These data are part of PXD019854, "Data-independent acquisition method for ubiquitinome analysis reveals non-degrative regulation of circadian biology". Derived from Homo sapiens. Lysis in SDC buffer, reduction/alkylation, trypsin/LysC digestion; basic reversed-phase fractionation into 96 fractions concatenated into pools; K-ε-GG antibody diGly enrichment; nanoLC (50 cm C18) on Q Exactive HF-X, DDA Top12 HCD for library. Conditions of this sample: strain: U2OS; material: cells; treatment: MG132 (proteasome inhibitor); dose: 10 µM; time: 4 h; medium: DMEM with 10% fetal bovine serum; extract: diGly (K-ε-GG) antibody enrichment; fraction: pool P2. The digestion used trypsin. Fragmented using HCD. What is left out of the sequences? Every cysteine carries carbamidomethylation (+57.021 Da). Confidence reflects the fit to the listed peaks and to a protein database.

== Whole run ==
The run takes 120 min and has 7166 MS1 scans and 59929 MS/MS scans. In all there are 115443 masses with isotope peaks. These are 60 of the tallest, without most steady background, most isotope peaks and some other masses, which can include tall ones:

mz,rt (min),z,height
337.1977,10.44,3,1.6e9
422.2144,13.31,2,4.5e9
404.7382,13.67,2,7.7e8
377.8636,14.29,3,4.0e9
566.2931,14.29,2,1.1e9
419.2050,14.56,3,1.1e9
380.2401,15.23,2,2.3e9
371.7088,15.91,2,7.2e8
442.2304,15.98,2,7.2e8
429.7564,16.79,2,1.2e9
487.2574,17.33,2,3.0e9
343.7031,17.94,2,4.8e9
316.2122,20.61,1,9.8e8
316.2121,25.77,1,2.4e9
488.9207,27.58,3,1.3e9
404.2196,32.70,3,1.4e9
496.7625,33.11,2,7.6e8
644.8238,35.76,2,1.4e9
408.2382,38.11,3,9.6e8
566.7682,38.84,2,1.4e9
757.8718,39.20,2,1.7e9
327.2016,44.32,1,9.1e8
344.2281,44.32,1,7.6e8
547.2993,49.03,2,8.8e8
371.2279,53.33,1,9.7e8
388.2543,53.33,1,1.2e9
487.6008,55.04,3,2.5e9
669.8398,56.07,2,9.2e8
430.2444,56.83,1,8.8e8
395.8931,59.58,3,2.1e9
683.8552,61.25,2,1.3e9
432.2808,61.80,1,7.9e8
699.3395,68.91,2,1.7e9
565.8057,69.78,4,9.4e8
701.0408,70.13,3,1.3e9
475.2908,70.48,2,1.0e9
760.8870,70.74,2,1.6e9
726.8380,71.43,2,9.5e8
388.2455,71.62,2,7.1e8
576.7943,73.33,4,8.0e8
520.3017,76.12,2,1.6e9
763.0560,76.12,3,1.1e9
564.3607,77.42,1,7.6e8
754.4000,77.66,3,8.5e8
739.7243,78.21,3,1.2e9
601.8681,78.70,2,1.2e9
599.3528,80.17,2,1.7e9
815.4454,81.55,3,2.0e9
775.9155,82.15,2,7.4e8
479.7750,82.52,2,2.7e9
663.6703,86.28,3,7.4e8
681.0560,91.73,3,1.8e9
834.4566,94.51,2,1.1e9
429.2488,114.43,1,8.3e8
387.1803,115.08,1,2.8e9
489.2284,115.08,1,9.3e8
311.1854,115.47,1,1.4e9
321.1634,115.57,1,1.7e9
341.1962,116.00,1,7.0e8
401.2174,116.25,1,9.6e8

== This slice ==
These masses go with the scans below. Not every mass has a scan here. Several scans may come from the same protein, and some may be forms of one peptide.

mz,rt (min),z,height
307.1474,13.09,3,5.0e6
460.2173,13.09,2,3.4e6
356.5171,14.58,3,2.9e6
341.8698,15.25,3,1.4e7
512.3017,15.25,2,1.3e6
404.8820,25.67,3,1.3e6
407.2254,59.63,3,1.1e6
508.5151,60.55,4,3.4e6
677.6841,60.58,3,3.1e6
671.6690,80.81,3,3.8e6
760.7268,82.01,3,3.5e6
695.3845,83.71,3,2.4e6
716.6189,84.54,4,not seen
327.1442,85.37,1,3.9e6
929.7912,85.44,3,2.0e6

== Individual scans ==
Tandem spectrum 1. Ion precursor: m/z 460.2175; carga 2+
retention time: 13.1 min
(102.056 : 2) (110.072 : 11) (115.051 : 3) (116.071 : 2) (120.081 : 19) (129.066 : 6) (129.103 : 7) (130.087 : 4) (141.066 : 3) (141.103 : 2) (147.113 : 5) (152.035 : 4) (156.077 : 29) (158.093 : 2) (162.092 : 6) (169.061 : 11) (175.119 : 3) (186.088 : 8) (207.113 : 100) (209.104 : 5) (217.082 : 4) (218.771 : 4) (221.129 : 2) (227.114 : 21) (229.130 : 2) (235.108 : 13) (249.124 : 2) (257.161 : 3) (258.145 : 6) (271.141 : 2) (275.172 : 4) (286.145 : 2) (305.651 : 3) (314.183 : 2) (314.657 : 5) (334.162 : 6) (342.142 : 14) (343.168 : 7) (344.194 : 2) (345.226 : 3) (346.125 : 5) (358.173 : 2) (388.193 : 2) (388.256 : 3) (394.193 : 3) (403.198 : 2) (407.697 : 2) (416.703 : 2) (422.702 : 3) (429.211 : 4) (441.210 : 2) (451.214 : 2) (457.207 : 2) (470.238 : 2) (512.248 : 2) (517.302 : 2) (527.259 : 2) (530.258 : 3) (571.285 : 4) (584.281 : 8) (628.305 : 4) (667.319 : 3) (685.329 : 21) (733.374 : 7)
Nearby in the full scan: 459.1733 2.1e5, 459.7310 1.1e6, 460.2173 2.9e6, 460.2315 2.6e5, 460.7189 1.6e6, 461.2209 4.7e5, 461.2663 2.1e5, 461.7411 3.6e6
Suggested sequence: SFTK[+114.0429]DAH - 99%
Fragment annotation:
110.072 → imm. H
120.081 → imm. F
156.077 → y(1)
207.113 → a(2)
209.104 → y(2)-H2O
221.129 → internal FT-CO
227.114 → y(2)
235.108 → b(2)
249.124 → internal FT
334.162 → y(5)-H2O^2
342.142 → y(3)
343.168 → y(5)^2
344.194 → internal TK[+114.0429]
358.173 → internal K[+114.0429]D
407.697 → y(6)-H2O^2
416.703 → y(6)^2
429.211 → internal K[+114.0429]DA
451.214 → parent-H2O^2
530.258 → internal TK[+114.0429]DA
584.281 → y(4)
667.319 → y(5)-H2O
685.329 → y(5)

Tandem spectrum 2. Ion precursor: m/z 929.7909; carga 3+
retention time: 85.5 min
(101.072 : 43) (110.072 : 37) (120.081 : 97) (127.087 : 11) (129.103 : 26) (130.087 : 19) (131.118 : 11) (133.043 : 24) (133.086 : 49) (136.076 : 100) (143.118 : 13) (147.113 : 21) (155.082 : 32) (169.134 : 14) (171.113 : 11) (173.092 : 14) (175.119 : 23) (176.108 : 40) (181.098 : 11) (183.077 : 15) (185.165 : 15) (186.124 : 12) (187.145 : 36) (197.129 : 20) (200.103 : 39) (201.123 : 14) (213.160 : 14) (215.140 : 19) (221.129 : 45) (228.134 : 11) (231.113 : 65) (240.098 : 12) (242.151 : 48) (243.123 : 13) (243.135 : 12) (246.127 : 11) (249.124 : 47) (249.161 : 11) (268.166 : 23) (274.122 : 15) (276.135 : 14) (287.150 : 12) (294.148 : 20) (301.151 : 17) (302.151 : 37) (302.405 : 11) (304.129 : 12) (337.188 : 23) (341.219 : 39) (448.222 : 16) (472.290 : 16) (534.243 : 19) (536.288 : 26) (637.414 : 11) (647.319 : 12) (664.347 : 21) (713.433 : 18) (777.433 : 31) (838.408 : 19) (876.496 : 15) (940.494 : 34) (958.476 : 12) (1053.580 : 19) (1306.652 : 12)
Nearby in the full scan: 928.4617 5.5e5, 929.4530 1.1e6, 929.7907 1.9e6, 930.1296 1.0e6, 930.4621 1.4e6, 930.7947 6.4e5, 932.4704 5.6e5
Suggested sequence: FTAQFSSLGTYCLEQLYLQK[+114.0429]M[+15.9949]K with an M+1 precursor - 90%
Fragment annotation:
101.072 → imm. Q
120.081 → imm. F
129.103 → y(1)-H2O
130.087 → y(1)-NH3
133.043 → imm. C(cam)
136.076 → imm. Y
147.113 → y(1)
221.129 → a(2)
231.113 → b(2)-H2O
249.124 → b(2)
294.148 → y(2)
301.151 → internal TAQ
302.151 → b(3)-H2O
448.222 → b(4)
472.290 → y(3)-CH4SO
536.288 → y(3)
647.319 → y(4)-NH3
664.347 → y(4)
713.433 → y(5)-CH4SO
777.433 → y(5)
876.496 → y(6)-CH4SO
940.494 → y(6)
1053.580 → y(7)

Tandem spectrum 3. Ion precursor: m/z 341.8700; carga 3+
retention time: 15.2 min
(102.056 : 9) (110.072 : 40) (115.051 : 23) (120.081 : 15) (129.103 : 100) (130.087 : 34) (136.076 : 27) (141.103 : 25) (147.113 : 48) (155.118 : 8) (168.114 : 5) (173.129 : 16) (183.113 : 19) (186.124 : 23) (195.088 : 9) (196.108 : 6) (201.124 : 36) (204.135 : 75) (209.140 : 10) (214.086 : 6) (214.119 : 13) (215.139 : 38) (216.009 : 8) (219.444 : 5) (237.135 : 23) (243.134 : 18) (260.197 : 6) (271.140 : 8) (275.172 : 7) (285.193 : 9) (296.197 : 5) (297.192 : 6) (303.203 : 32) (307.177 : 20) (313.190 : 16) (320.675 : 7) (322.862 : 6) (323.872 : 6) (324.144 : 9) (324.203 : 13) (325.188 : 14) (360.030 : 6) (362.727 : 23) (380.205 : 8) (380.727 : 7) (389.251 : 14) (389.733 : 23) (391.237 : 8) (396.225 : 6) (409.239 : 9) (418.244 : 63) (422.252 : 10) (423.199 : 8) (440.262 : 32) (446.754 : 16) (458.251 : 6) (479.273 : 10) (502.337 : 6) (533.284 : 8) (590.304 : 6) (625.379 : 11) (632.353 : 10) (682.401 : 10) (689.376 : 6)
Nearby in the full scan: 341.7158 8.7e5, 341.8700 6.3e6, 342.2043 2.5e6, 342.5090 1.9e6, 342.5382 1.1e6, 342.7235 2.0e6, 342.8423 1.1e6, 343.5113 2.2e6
Suggested sequence: IEVK[+114.0429]HVGK - 98%
Fragment annotation:
102.056 → imm. E
110.072 → imm. H
129.103 → y(1)-H2O
130.087 → y(1)-NH3
147.113 → y(1)
186.124 → y(2)-H2O
204.135 → y(2)
215.139 → a(2)
243.134 → b(2)
285.193 → y(3)-H2O
303.203 → y(3)
391.237 → y(6)^2
422.252 → y(4)-H2O
440.262 → y(4)
446.754 → y(7)-H2O^2
479.273 → internal VK[+114.0429]H
682.401 → y(5)

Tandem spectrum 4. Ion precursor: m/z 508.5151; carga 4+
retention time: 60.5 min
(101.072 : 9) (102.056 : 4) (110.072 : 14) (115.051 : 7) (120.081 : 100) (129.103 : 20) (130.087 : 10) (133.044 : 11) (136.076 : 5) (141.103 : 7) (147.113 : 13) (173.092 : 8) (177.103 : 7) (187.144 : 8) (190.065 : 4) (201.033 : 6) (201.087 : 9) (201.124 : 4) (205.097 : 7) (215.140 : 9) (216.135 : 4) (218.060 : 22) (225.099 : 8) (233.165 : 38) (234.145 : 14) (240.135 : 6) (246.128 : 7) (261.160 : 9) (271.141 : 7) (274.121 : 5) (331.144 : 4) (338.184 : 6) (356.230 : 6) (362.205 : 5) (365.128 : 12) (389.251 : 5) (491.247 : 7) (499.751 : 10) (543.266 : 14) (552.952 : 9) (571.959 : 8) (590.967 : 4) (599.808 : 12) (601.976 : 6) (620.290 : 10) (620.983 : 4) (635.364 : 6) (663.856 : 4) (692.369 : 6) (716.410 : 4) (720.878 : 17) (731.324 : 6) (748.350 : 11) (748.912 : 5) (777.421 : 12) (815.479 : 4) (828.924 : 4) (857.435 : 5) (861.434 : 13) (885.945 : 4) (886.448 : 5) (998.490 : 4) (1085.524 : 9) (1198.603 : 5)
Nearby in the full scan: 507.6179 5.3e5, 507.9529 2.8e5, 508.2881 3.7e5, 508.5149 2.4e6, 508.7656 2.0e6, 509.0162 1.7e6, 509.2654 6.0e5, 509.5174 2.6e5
Suggested sequence: LFGCLK[+114.0429]ISHLQEEQSK - 99%
Fragment annotation:
101.072 → imm. Q
102.056 → imm. E
110.072 → imm. H
120.081 → imm. F
129.103 → y(1)-H2O
130.087 → y(1)-NH3
133.044 → imm. C(cam)
147.113 → y(1)
173.092 → y(3)-NH3^2
177.103 → internal FG-CO
190.065 → internal GC-CO
201.124 → internal IS
205.097 → internal FG
216.135 → y(2)-H2O
218.060 → internal GC
225.099 → internal SH
233.165 → a(2)
234.145 → y(2)
246.128 → y(4)^2
261.160 → b(2)
274.121 → internal CL
331.144 → internal GCL
338.184 → internal ISH
356.230 → internal LK[+114.0429]
362.205 → y(3)
365.128 → internal FGC
491.247 → y(4)
499.751 → y(8)^2
543.266 → y(9)^2
571.959 → y(13)^3
590.967 → y(14)^3
599.808 → y(10)^2
620.290 → y(5)
720.878 → y(11)^2
731.324 → y(6)-NH3
748.350 → y(6)
777.421 → y(12)^2
857.435 → y(13)^2
861.434 → y(7)
885.945 → y(14)^2
886.448 → y(14)^2 M+1
998.490 → y(8)
1085.524 → y(9)
1198.603 → y(10)

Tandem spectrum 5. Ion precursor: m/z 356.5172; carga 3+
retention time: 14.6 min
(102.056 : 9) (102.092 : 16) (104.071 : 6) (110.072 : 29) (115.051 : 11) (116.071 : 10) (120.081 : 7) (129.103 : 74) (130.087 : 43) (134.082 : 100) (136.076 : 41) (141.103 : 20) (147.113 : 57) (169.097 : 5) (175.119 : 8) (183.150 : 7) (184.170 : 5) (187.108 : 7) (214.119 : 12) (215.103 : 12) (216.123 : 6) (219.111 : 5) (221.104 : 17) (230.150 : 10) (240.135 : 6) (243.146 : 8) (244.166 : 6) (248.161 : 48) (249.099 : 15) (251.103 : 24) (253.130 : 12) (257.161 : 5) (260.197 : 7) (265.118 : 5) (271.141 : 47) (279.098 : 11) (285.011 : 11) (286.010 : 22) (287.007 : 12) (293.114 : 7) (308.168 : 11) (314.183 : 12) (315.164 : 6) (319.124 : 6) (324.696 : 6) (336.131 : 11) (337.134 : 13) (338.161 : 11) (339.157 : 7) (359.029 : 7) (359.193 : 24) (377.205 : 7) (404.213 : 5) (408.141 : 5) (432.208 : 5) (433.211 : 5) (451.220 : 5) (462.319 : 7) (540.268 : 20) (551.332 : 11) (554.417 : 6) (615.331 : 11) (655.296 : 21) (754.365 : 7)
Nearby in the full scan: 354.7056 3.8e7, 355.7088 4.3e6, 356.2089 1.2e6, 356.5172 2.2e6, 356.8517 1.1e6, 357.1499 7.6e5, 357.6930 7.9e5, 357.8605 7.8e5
Suggested sequence: AK[+114.0429]VDYETK - 99%
Fragment annotation:
102.056 → imm. E
116.071 → y(2)-NH3^2
129.103 → y(1)-H2O
130.087 → y(1)-NH3
136.076 → imm. Y
147.113 → y(1)
230.150 → y(2)-H2O
248.161 → y(2)
314.183 → b(2)
359.193 → y(3)-H2O
377.205 → y(3)
408.141 → internal DYE
540.268 → y(4)
655.296 → y(5)
754.365 → y(6)

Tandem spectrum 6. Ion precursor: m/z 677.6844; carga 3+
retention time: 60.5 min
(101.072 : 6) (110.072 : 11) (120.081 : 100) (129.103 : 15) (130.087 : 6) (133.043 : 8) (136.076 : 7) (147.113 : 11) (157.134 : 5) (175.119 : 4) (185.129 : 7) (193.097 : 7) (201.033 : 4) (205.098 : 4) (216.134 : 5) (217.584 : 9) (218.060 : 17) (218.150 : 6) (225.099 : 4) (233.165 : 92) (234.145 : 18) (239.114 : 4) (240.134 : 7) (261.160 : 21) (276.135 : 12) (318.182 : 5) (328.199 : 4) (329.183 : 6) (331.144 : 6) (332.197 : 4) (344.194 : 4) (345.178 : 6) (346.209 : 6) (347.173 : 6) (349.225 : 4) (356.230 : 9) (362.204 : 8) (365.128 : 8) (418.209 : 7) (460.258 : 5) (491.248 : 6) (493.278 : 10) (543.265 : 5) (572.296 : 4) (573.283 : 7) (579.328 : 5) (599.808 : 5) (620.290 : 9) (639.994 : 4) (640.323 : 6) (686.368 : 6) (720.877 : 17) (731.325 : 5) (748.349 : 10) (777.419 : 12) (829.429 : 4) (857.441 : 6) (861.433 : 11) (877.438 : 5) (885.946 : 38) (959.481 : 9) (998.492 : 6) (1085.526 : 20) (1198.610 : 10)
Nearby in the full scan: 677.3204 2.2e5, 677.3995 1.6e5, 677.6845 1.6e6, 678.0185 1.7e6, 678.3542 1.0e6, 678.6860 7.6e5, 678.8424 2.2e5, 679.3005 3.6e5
Same neutral mass as scan 4, at another charge and at about the same time. Recurring here: that scan's y(9), y(9)^2, y(10), y(10)^2, y(11)^2, y(12)^2, y(13)^2 and y(14)^2.
Suggested sequence: LFGCLK[+114.0429]ISHLQEEQSK - 99%
Fragment annotation:
101.072 → imm. Q
110.072 → imm. H
120.081 → imm. F
129.103 → y(1)-H2O
130.087 → y(1)-NH3
133.043 → imm. C(cam)
147.113 → y(1)
205.098 → internal FG
216.134 → y(2)-H2O
218.060 → internal GC
225.099 → internal SH
233.165 → a(2)
234.145 → y(2)
261.160 → b(2)
318.182 → b(3)
331.144 → internal GCL
344.194 → y(3)-H2O
345.178 → y(3)-NH3
356.230 → internal LK[+114.0429]
362.204 → y(3)
365.128 → internal FGC
491.248 → y(4)
543.265 → y(9)^2
573.283 → b(5)-H2O
599.808 → y(10)^2
620.290 → y(5)
639.994 → y(15)^3
640.323 → y(15)^3 M+1
720.877 → y(11)^2
731.325 → y(6)-NH3
748.349 → y(6)
777.419 → y(12)^2
857.441 → y(13)^2
861.433 → y(7)
877.438 → y(14)-NH3^2
885.946 → y(14)^2
959.481 → y(15)^2
998.492 → y(8)
1085.526 → y(9)
1198.610 → y(10)

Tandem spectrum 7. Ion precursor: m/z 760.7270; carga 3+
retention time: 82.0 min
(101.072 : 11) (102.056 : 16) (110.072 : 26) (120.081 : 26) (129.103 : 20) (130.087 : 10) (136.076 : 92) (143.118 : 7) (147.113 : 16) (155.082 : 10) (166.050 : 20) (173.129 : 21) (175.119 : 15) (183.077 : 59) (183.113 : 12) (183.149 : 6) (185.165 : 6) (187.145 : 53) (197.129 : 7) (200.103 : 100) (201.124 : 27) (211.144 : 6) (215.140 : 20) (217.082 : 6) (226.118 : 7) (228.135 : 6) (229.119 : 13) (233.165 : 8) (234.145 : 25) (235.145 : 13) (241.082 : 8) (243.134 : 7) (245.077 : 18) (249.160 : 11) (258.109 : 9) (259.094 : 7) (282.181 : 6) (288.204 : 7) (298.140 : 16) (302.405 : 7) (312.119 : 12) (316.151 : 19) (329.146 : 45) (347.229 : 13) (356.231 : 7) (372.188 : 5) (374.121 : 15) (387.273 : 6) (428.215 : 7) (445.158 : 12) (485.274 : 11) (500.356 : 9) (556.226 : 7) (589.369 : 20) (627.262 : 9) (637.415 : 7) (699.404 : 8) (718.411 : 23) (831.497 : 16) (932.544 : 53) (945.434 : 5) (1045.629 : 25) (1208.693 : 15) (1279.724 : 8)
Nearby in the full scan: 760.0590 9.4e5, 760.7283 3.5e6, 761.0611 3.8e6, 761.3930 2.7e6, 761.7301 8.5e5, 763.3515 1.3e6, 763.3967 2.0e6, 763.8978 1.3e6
Suggested sequence: AQEVSIDEEAYITLEK[+114.0429]ISK - 99%
Fragment annotation:
101.072 → imm. Q
102.056 → imm. E
129.103 → y(1)-H2O
130.087 → y(1)-NH3
136.076 → imm. Y
147.113 → y(1)
173.129 → internal SI-CO
183.077 → b(2)-NH3
183.113 → internal SI-H2O
187.145 → internal IT-CO
197.129 → internal IT-H2O
200.103 → b(2)
201.124 → internal SI
215.140 → internal IT
217.082 → internal DE-CO
229.119 → internal EV
234.145 → y(2)
241.082 → internal EE-H2O
243.134 → internal LE
245.077 → internal DE
258.109 → internal QE
259.094 → internal EE
298.140 → internal EVS-H2O
312.119 → b(3)-NH3
316.151 → internal EVS
329.146 → b(3)
347.229 → y(3)
356.231 → internal K[+114.0429]I
372.188 → internal EK[+114.0429]
374.121 → internal DEE
428.215 → b(4)
445.158 → internal DEEA
485.274 → internal LEK[+114.0429]
589.369 → y(4)
718.411 → y(5)
831.497 → y(6)
932.544 → y(7)
1045.629 → y(8)
1208.693 → y(9)
1279.724 → y(10)

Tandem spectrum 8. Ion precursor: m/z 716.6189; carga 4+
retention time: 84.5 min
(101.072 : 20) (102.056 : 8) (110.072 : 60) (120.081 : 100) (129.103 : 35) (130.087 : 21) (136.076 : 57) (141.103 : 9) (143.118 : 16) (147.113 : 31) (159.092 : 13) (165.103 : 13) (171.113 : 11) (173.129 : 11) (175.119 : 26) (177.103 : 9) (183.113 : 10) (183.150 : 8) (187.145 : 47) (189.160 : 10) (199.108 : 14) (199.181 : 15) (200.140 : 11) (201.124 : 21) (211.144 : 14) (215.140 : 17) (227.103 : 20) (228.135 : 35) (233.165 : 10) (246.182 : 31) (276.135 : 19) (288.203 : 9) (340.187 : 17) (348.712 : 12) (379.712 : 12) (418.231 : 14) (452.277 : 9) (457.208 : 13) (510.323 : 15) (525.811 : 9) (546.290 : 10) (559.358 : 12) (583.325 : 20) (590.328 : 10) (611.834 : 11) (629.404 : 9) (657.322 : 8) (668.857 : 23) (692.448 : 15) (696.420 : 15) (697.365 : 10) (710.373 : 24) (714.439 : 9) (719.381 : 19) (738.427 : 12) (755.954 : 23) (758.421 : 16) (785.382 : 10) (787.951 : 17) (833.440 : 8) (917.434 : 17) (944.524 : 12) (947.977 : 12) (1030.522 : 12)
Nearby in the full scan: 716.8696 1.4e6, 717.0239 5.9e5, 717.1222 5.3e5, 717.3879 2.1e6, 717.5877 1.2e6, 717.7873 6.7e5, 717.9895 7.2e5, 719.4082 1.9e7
Suggested sequence: GGIFQPELLSSYK[+114.0429]EGLLDQQQGDVK - 90%
Fragment annotation:
101.072 → imm. Q
102.056 → imm. E
120.081 → imm. F
129.103 → y(1)-H2O
130.087 → y(1)-NH3
136.076 → imm. Y
147.113 → y(1)
200.140 → a(3)
228.135 → b(3)
246.182 → y(2)
340.187 → internal PEL
418.231 → y(4)
546.290 → y(5)
657.322 → y(6)-NH3
785.382 → y(7)-NH3
917.434 → y(8)
1030.522 → y(9)

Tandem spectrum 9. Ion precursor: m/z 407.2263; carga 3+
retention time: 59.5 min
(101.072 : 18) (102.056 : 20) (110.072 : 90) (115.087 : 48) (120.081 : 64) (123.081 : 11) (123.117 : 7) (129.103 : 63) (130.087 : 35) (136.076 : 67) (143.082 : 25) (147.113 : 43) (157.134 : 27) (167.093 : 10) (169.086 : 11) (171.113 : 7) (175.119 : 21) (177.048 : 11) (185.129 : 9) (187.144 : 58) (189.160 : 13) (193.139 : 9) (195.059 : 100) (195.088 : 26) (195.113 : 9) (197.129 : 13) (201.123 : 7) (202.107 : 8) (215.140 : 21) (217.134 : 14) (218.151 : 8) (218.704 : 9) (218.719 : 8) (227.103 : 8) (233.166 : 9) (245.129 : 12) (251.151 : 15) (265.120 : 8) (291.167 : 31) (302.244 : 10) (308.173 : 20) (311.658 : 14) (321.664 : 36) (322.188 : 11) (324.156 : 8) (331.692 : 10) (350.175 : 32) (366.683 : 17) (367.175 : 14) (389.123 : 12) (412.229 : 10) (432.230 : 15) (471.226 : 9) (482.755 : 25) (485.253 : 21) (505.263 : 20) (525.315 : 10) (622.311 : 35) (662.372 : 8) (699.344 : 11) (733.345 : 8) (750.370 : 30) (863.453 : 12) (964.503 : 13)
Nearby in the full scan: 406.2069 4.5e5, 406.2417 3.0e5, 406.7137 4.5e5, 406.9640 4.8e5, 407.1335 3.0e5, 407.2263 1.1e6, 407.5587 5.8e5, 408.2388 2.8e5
Suggested sequence: AAITLQHYFR - 99%
Fragment annotation:
101.072 → imm. Q
110.072 → imm. H
115.087 → a(2)
120.081 → imm. F
136.076 → imm. Y
143.082 → b(2)
175.119 → y(1)
311.658 → y(4)^2
322.188 → y(2)
367.175 → y(5)-NH3^2
432.230 → y(6)^2
482.755 → y(7)^2
485.253 → y(3)
622.311 → y(4)
733.345 → y(5)-NH3
750.370 → y(5)
863.453 → y(6)
964.503 → y(7)
Probable co-eluting peptide: FPPEASGYLHIGHAK, 4+, precursor 406.71. Ions: y(1) 147.113, y(2) 218.151, b(2) 245.129, y(4) 412.229, b(4) 471.226, y(5) 525.315, y(6) 662.372

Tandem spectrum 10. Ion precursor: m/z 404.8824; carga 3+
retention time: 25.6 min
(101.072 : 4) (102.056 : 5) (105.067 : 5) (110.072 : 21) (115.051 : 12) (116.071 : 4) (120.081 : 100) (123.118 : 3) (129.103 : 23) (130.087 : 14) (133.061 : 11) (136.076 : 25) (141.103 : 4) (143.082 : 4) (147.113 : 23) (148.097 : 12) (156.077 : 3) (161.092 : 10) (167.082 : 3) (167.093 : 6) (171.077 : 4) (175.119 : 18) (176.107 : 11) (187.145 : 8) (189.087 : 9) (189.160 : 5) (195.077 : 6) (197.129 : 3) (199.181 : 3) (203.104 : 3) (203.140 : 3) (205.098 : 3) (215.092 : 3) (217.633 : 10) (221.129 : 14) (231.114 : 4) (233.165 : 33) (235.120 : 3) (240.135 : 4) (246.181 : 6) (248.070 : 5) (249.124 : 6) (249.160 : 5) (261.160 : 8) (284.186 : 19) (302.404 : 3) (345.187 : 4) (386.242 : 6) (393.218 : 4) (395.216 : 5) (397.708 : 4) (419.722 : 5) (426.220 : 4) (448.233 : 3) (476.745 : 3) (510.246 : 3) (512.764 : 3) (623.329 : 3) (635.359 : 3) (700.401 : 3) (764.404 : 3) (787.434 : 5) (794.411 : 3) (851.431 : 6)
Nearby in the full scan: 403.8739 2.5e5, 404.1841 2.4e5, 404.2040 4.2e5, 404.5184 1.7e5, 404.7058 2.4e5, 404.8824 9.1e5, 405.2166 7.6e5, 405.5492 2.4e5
Suggested sequence: LFTSEK[+114.0429]M[+15.9949]VK - 99%
Fragment annotation:
102.056 → imm. E
120.081 → imm. F
129.103 → y(1)-H2O
130.087 → y(1)-NH3
147.113 → y(1)
233.165 → a(2)
246.181 → y(2)
261.160 → b(2)
393.218 → y(3)
426.220 → y(6)^2
476.745 → y(7)^2
635.359 → y(4)
700.401 → y(5)-CH4SO
764.404 → y(5)
787.434 → y(6)-CH4SO
851.431 → y(6)

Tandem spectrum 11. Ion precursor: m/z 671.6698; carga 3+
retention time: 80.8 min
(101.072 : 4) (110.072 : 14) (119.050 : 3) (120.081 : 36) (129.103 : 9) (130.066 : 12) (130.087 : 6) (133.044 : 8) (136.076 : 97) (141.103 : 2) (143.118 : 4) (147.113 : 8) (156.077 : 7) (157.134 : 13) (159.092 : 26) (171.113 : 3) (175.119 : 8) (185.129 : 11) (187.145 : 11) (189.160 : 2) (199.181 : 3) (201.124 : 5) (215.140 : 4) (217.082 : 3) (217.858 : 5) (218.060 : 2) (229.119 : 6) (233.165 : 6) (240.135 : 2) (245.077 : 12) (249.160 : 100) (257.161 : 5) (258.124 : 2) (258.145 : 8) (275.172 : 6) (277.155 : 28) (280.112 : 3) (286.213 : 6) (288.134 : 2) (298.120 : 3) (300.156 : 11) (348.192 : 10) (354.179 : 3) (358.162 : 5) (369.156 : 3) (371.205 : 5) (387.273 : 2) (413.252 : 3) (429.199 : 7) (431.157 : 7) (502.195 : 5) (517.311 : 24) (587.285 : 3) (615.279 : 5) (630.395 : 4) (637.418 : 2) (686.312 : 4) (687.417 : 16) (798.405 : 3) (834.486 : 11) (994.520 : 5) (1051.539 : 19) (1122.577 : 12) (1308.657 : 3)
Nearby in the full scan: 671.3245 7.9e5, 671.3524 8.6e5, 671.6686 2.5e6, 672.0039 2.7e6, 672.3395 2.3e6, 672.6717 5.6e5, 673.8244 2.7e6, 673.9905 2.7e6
Suggested sequence: YIALDEWAGCFGIK[+114.0429]QK - 99%
Fragment annotation:
101.072 → imm. Q
120.081 → imm. F
129.103 → y(1)-H2O
130.087 → y(1)-NH3
133.044 → imm. C(cam)
136.076 → imm. Y
143.118 → internal GI-CO
147.113 → y(1)
157.134 → internal IA-CO
159.092 → imm. W
171.113 → internal GI
185.129 → internal IA
201.124 → internal LD-CO
217.082 → internal DE-CO
218.060 → internal GC
229.119 → internal LD
245.077 → internal DE
249.160 → a(2)
257.161 → y(2)-H2O
258.124 → internal WA
258.145 → y(2)-NH3
275.172 → y(2)
277.155 → b(2)
300.156 → internal ALD
348.192 → b(3)
358.162 → internal LDE
371.205 → internal K[+114.0429]Q
413.252 → internal GIK[+114.0429]
429.199 → internal ALDE
431.157 → internal DEW
502.195 → internal DEWA
517.311 → y(3)
630.395 → y(4)
687.417 → y(5)
834.486 → y(6)
994.520 → y(7)
1051.539 → y(8)
1122.577 → y(9)
1308.657 → y(10)

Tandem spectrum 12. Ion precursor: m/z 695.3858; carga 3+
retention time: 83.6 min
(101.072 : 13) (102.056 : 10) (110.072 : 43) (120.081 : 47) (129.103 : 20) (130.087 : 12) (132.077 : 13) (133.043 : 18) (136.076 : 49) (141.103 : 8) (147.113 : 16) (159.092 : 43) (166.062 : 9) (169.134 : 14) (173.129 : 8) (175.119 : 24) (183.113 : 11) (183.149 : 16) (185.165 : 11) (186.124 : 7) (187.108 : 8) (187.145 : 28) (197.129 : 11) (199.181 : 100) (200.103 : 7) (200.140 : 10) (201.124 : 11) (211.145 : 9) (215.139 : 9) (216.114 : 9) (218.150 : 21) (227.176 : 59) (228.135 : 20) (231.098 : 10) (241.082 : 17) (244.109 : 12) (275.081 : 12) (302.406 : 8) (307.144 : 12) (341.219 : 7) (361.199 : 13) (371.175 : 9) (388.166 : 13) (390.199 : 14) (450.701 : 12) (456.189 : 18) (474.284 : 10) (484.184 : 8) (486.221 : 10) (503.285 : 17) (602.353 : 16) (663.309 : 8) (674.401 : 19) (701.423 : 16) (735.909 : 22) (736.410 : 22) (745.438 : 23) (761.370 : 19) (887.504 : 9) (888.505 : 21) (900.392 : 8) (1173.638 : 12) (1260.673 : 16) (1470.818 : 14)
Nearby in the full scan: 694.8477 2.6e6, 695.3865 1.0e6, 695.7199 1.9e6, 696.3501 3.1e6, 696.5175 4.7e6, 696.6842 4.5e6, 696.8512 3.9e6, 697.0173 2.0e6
Suggested sequence: LLLNCPLSGEK[+114.0429]ASLLWR - 99%
Fragment annotation:
102.056 → imm. E
133.043 → imm. C(cam)
159.092 → imm. W
175.119 → y(1)
199.181 → a(2)
227.176 → b(2)
341.219 → internal LLN
361.199 → y(2)
371.175 → internal CPL
388.166 → internal LNC
474.284 → y(3)
674.401 → y(5)
735.909 → y(12)^2
736.410 → y(12)^2 M+1
745.438 → y(6)
1173.638 → y(9)
1260.673 → y(10)
1470.818 → y(12)
Probable co-eluting peptide: EEGWWVVIGDAK, 2+, precursor 694.85. Ions: y(1) 147.113, y(2) 218.150, y(4) 390.199, y(5) 503.285, y(6) 602.353, y(7) 701.423, y(8) 887.504

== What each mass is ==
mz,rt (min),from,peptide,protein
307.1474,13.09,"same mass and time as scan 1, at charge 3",SFTK[+114.0429]DAH,MRPL39
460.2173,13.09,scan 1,SFTK[+114.0429]DAH,MRPL39
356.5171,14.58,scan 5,AK[+114.0429]VDYETK,ASPM
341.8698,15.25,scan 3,IEVK[+114.0429]HVGK,MRPL39
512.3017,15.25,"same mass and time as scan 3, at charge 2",IEVK[+114.0429]HVGK,MRPL39
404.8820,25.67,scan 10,LFTSEK[+114.0429]M[+15.9949]VK,ASPM
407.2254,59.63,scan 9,AAITLQHYFR,ASPM
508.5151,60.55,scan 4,LFGCLK[+114.0429]ISHLQEEQSK,URB2
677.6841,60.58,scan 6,LFGCLK[+114.0429]ISHLQEEQSK,URB2
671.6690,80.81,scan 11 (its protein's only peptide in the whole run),YIALDEWAGCFGIK[+114.0429]QK,SPARC (rests on one peptide)
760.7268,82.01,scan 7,AQEVSIDEEAYITLEK[+114.0429]ISK,URB2
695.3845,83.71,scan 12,LLLNCPLSGEK[+114.0429]ASLLWR,URB2
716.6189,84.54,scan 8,GGIFQPELLSSYK[+114.0429]EGLLDQQQGDVK,URB2
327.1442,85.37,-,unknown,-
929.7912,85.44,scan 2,FTAQFSSLGTYCLEQLYLQK[+114.0429]M[+15.9949]K with an M+1 precursor,URB2

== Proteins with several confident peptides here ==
- Scans 1 and 3: 2 peptides of Large ribosomal subunit protein mL39 (MRPL39, Q9NYK5). These scans cover residues 65-72 and 201-207 of its 338 residues.
- Scans 2, 4, 6, 7, 8 and 12: 5 peptides of Unhealthy ribosome biogenesis protein 2 homolog (URB2, Q14146). These scans cover residues 243-267, 331-346, 662-683, 775-793 and 1276-1292 of its 1524 residues.
- Scans 5, 9 and 10: 3 peptides of Abnormal spindle-like microcephaly-associated protein (ASPM, Q8IZT6). These scans cover residues 772-780, 2704-2711 and 2862-2871 of its 3477 residues.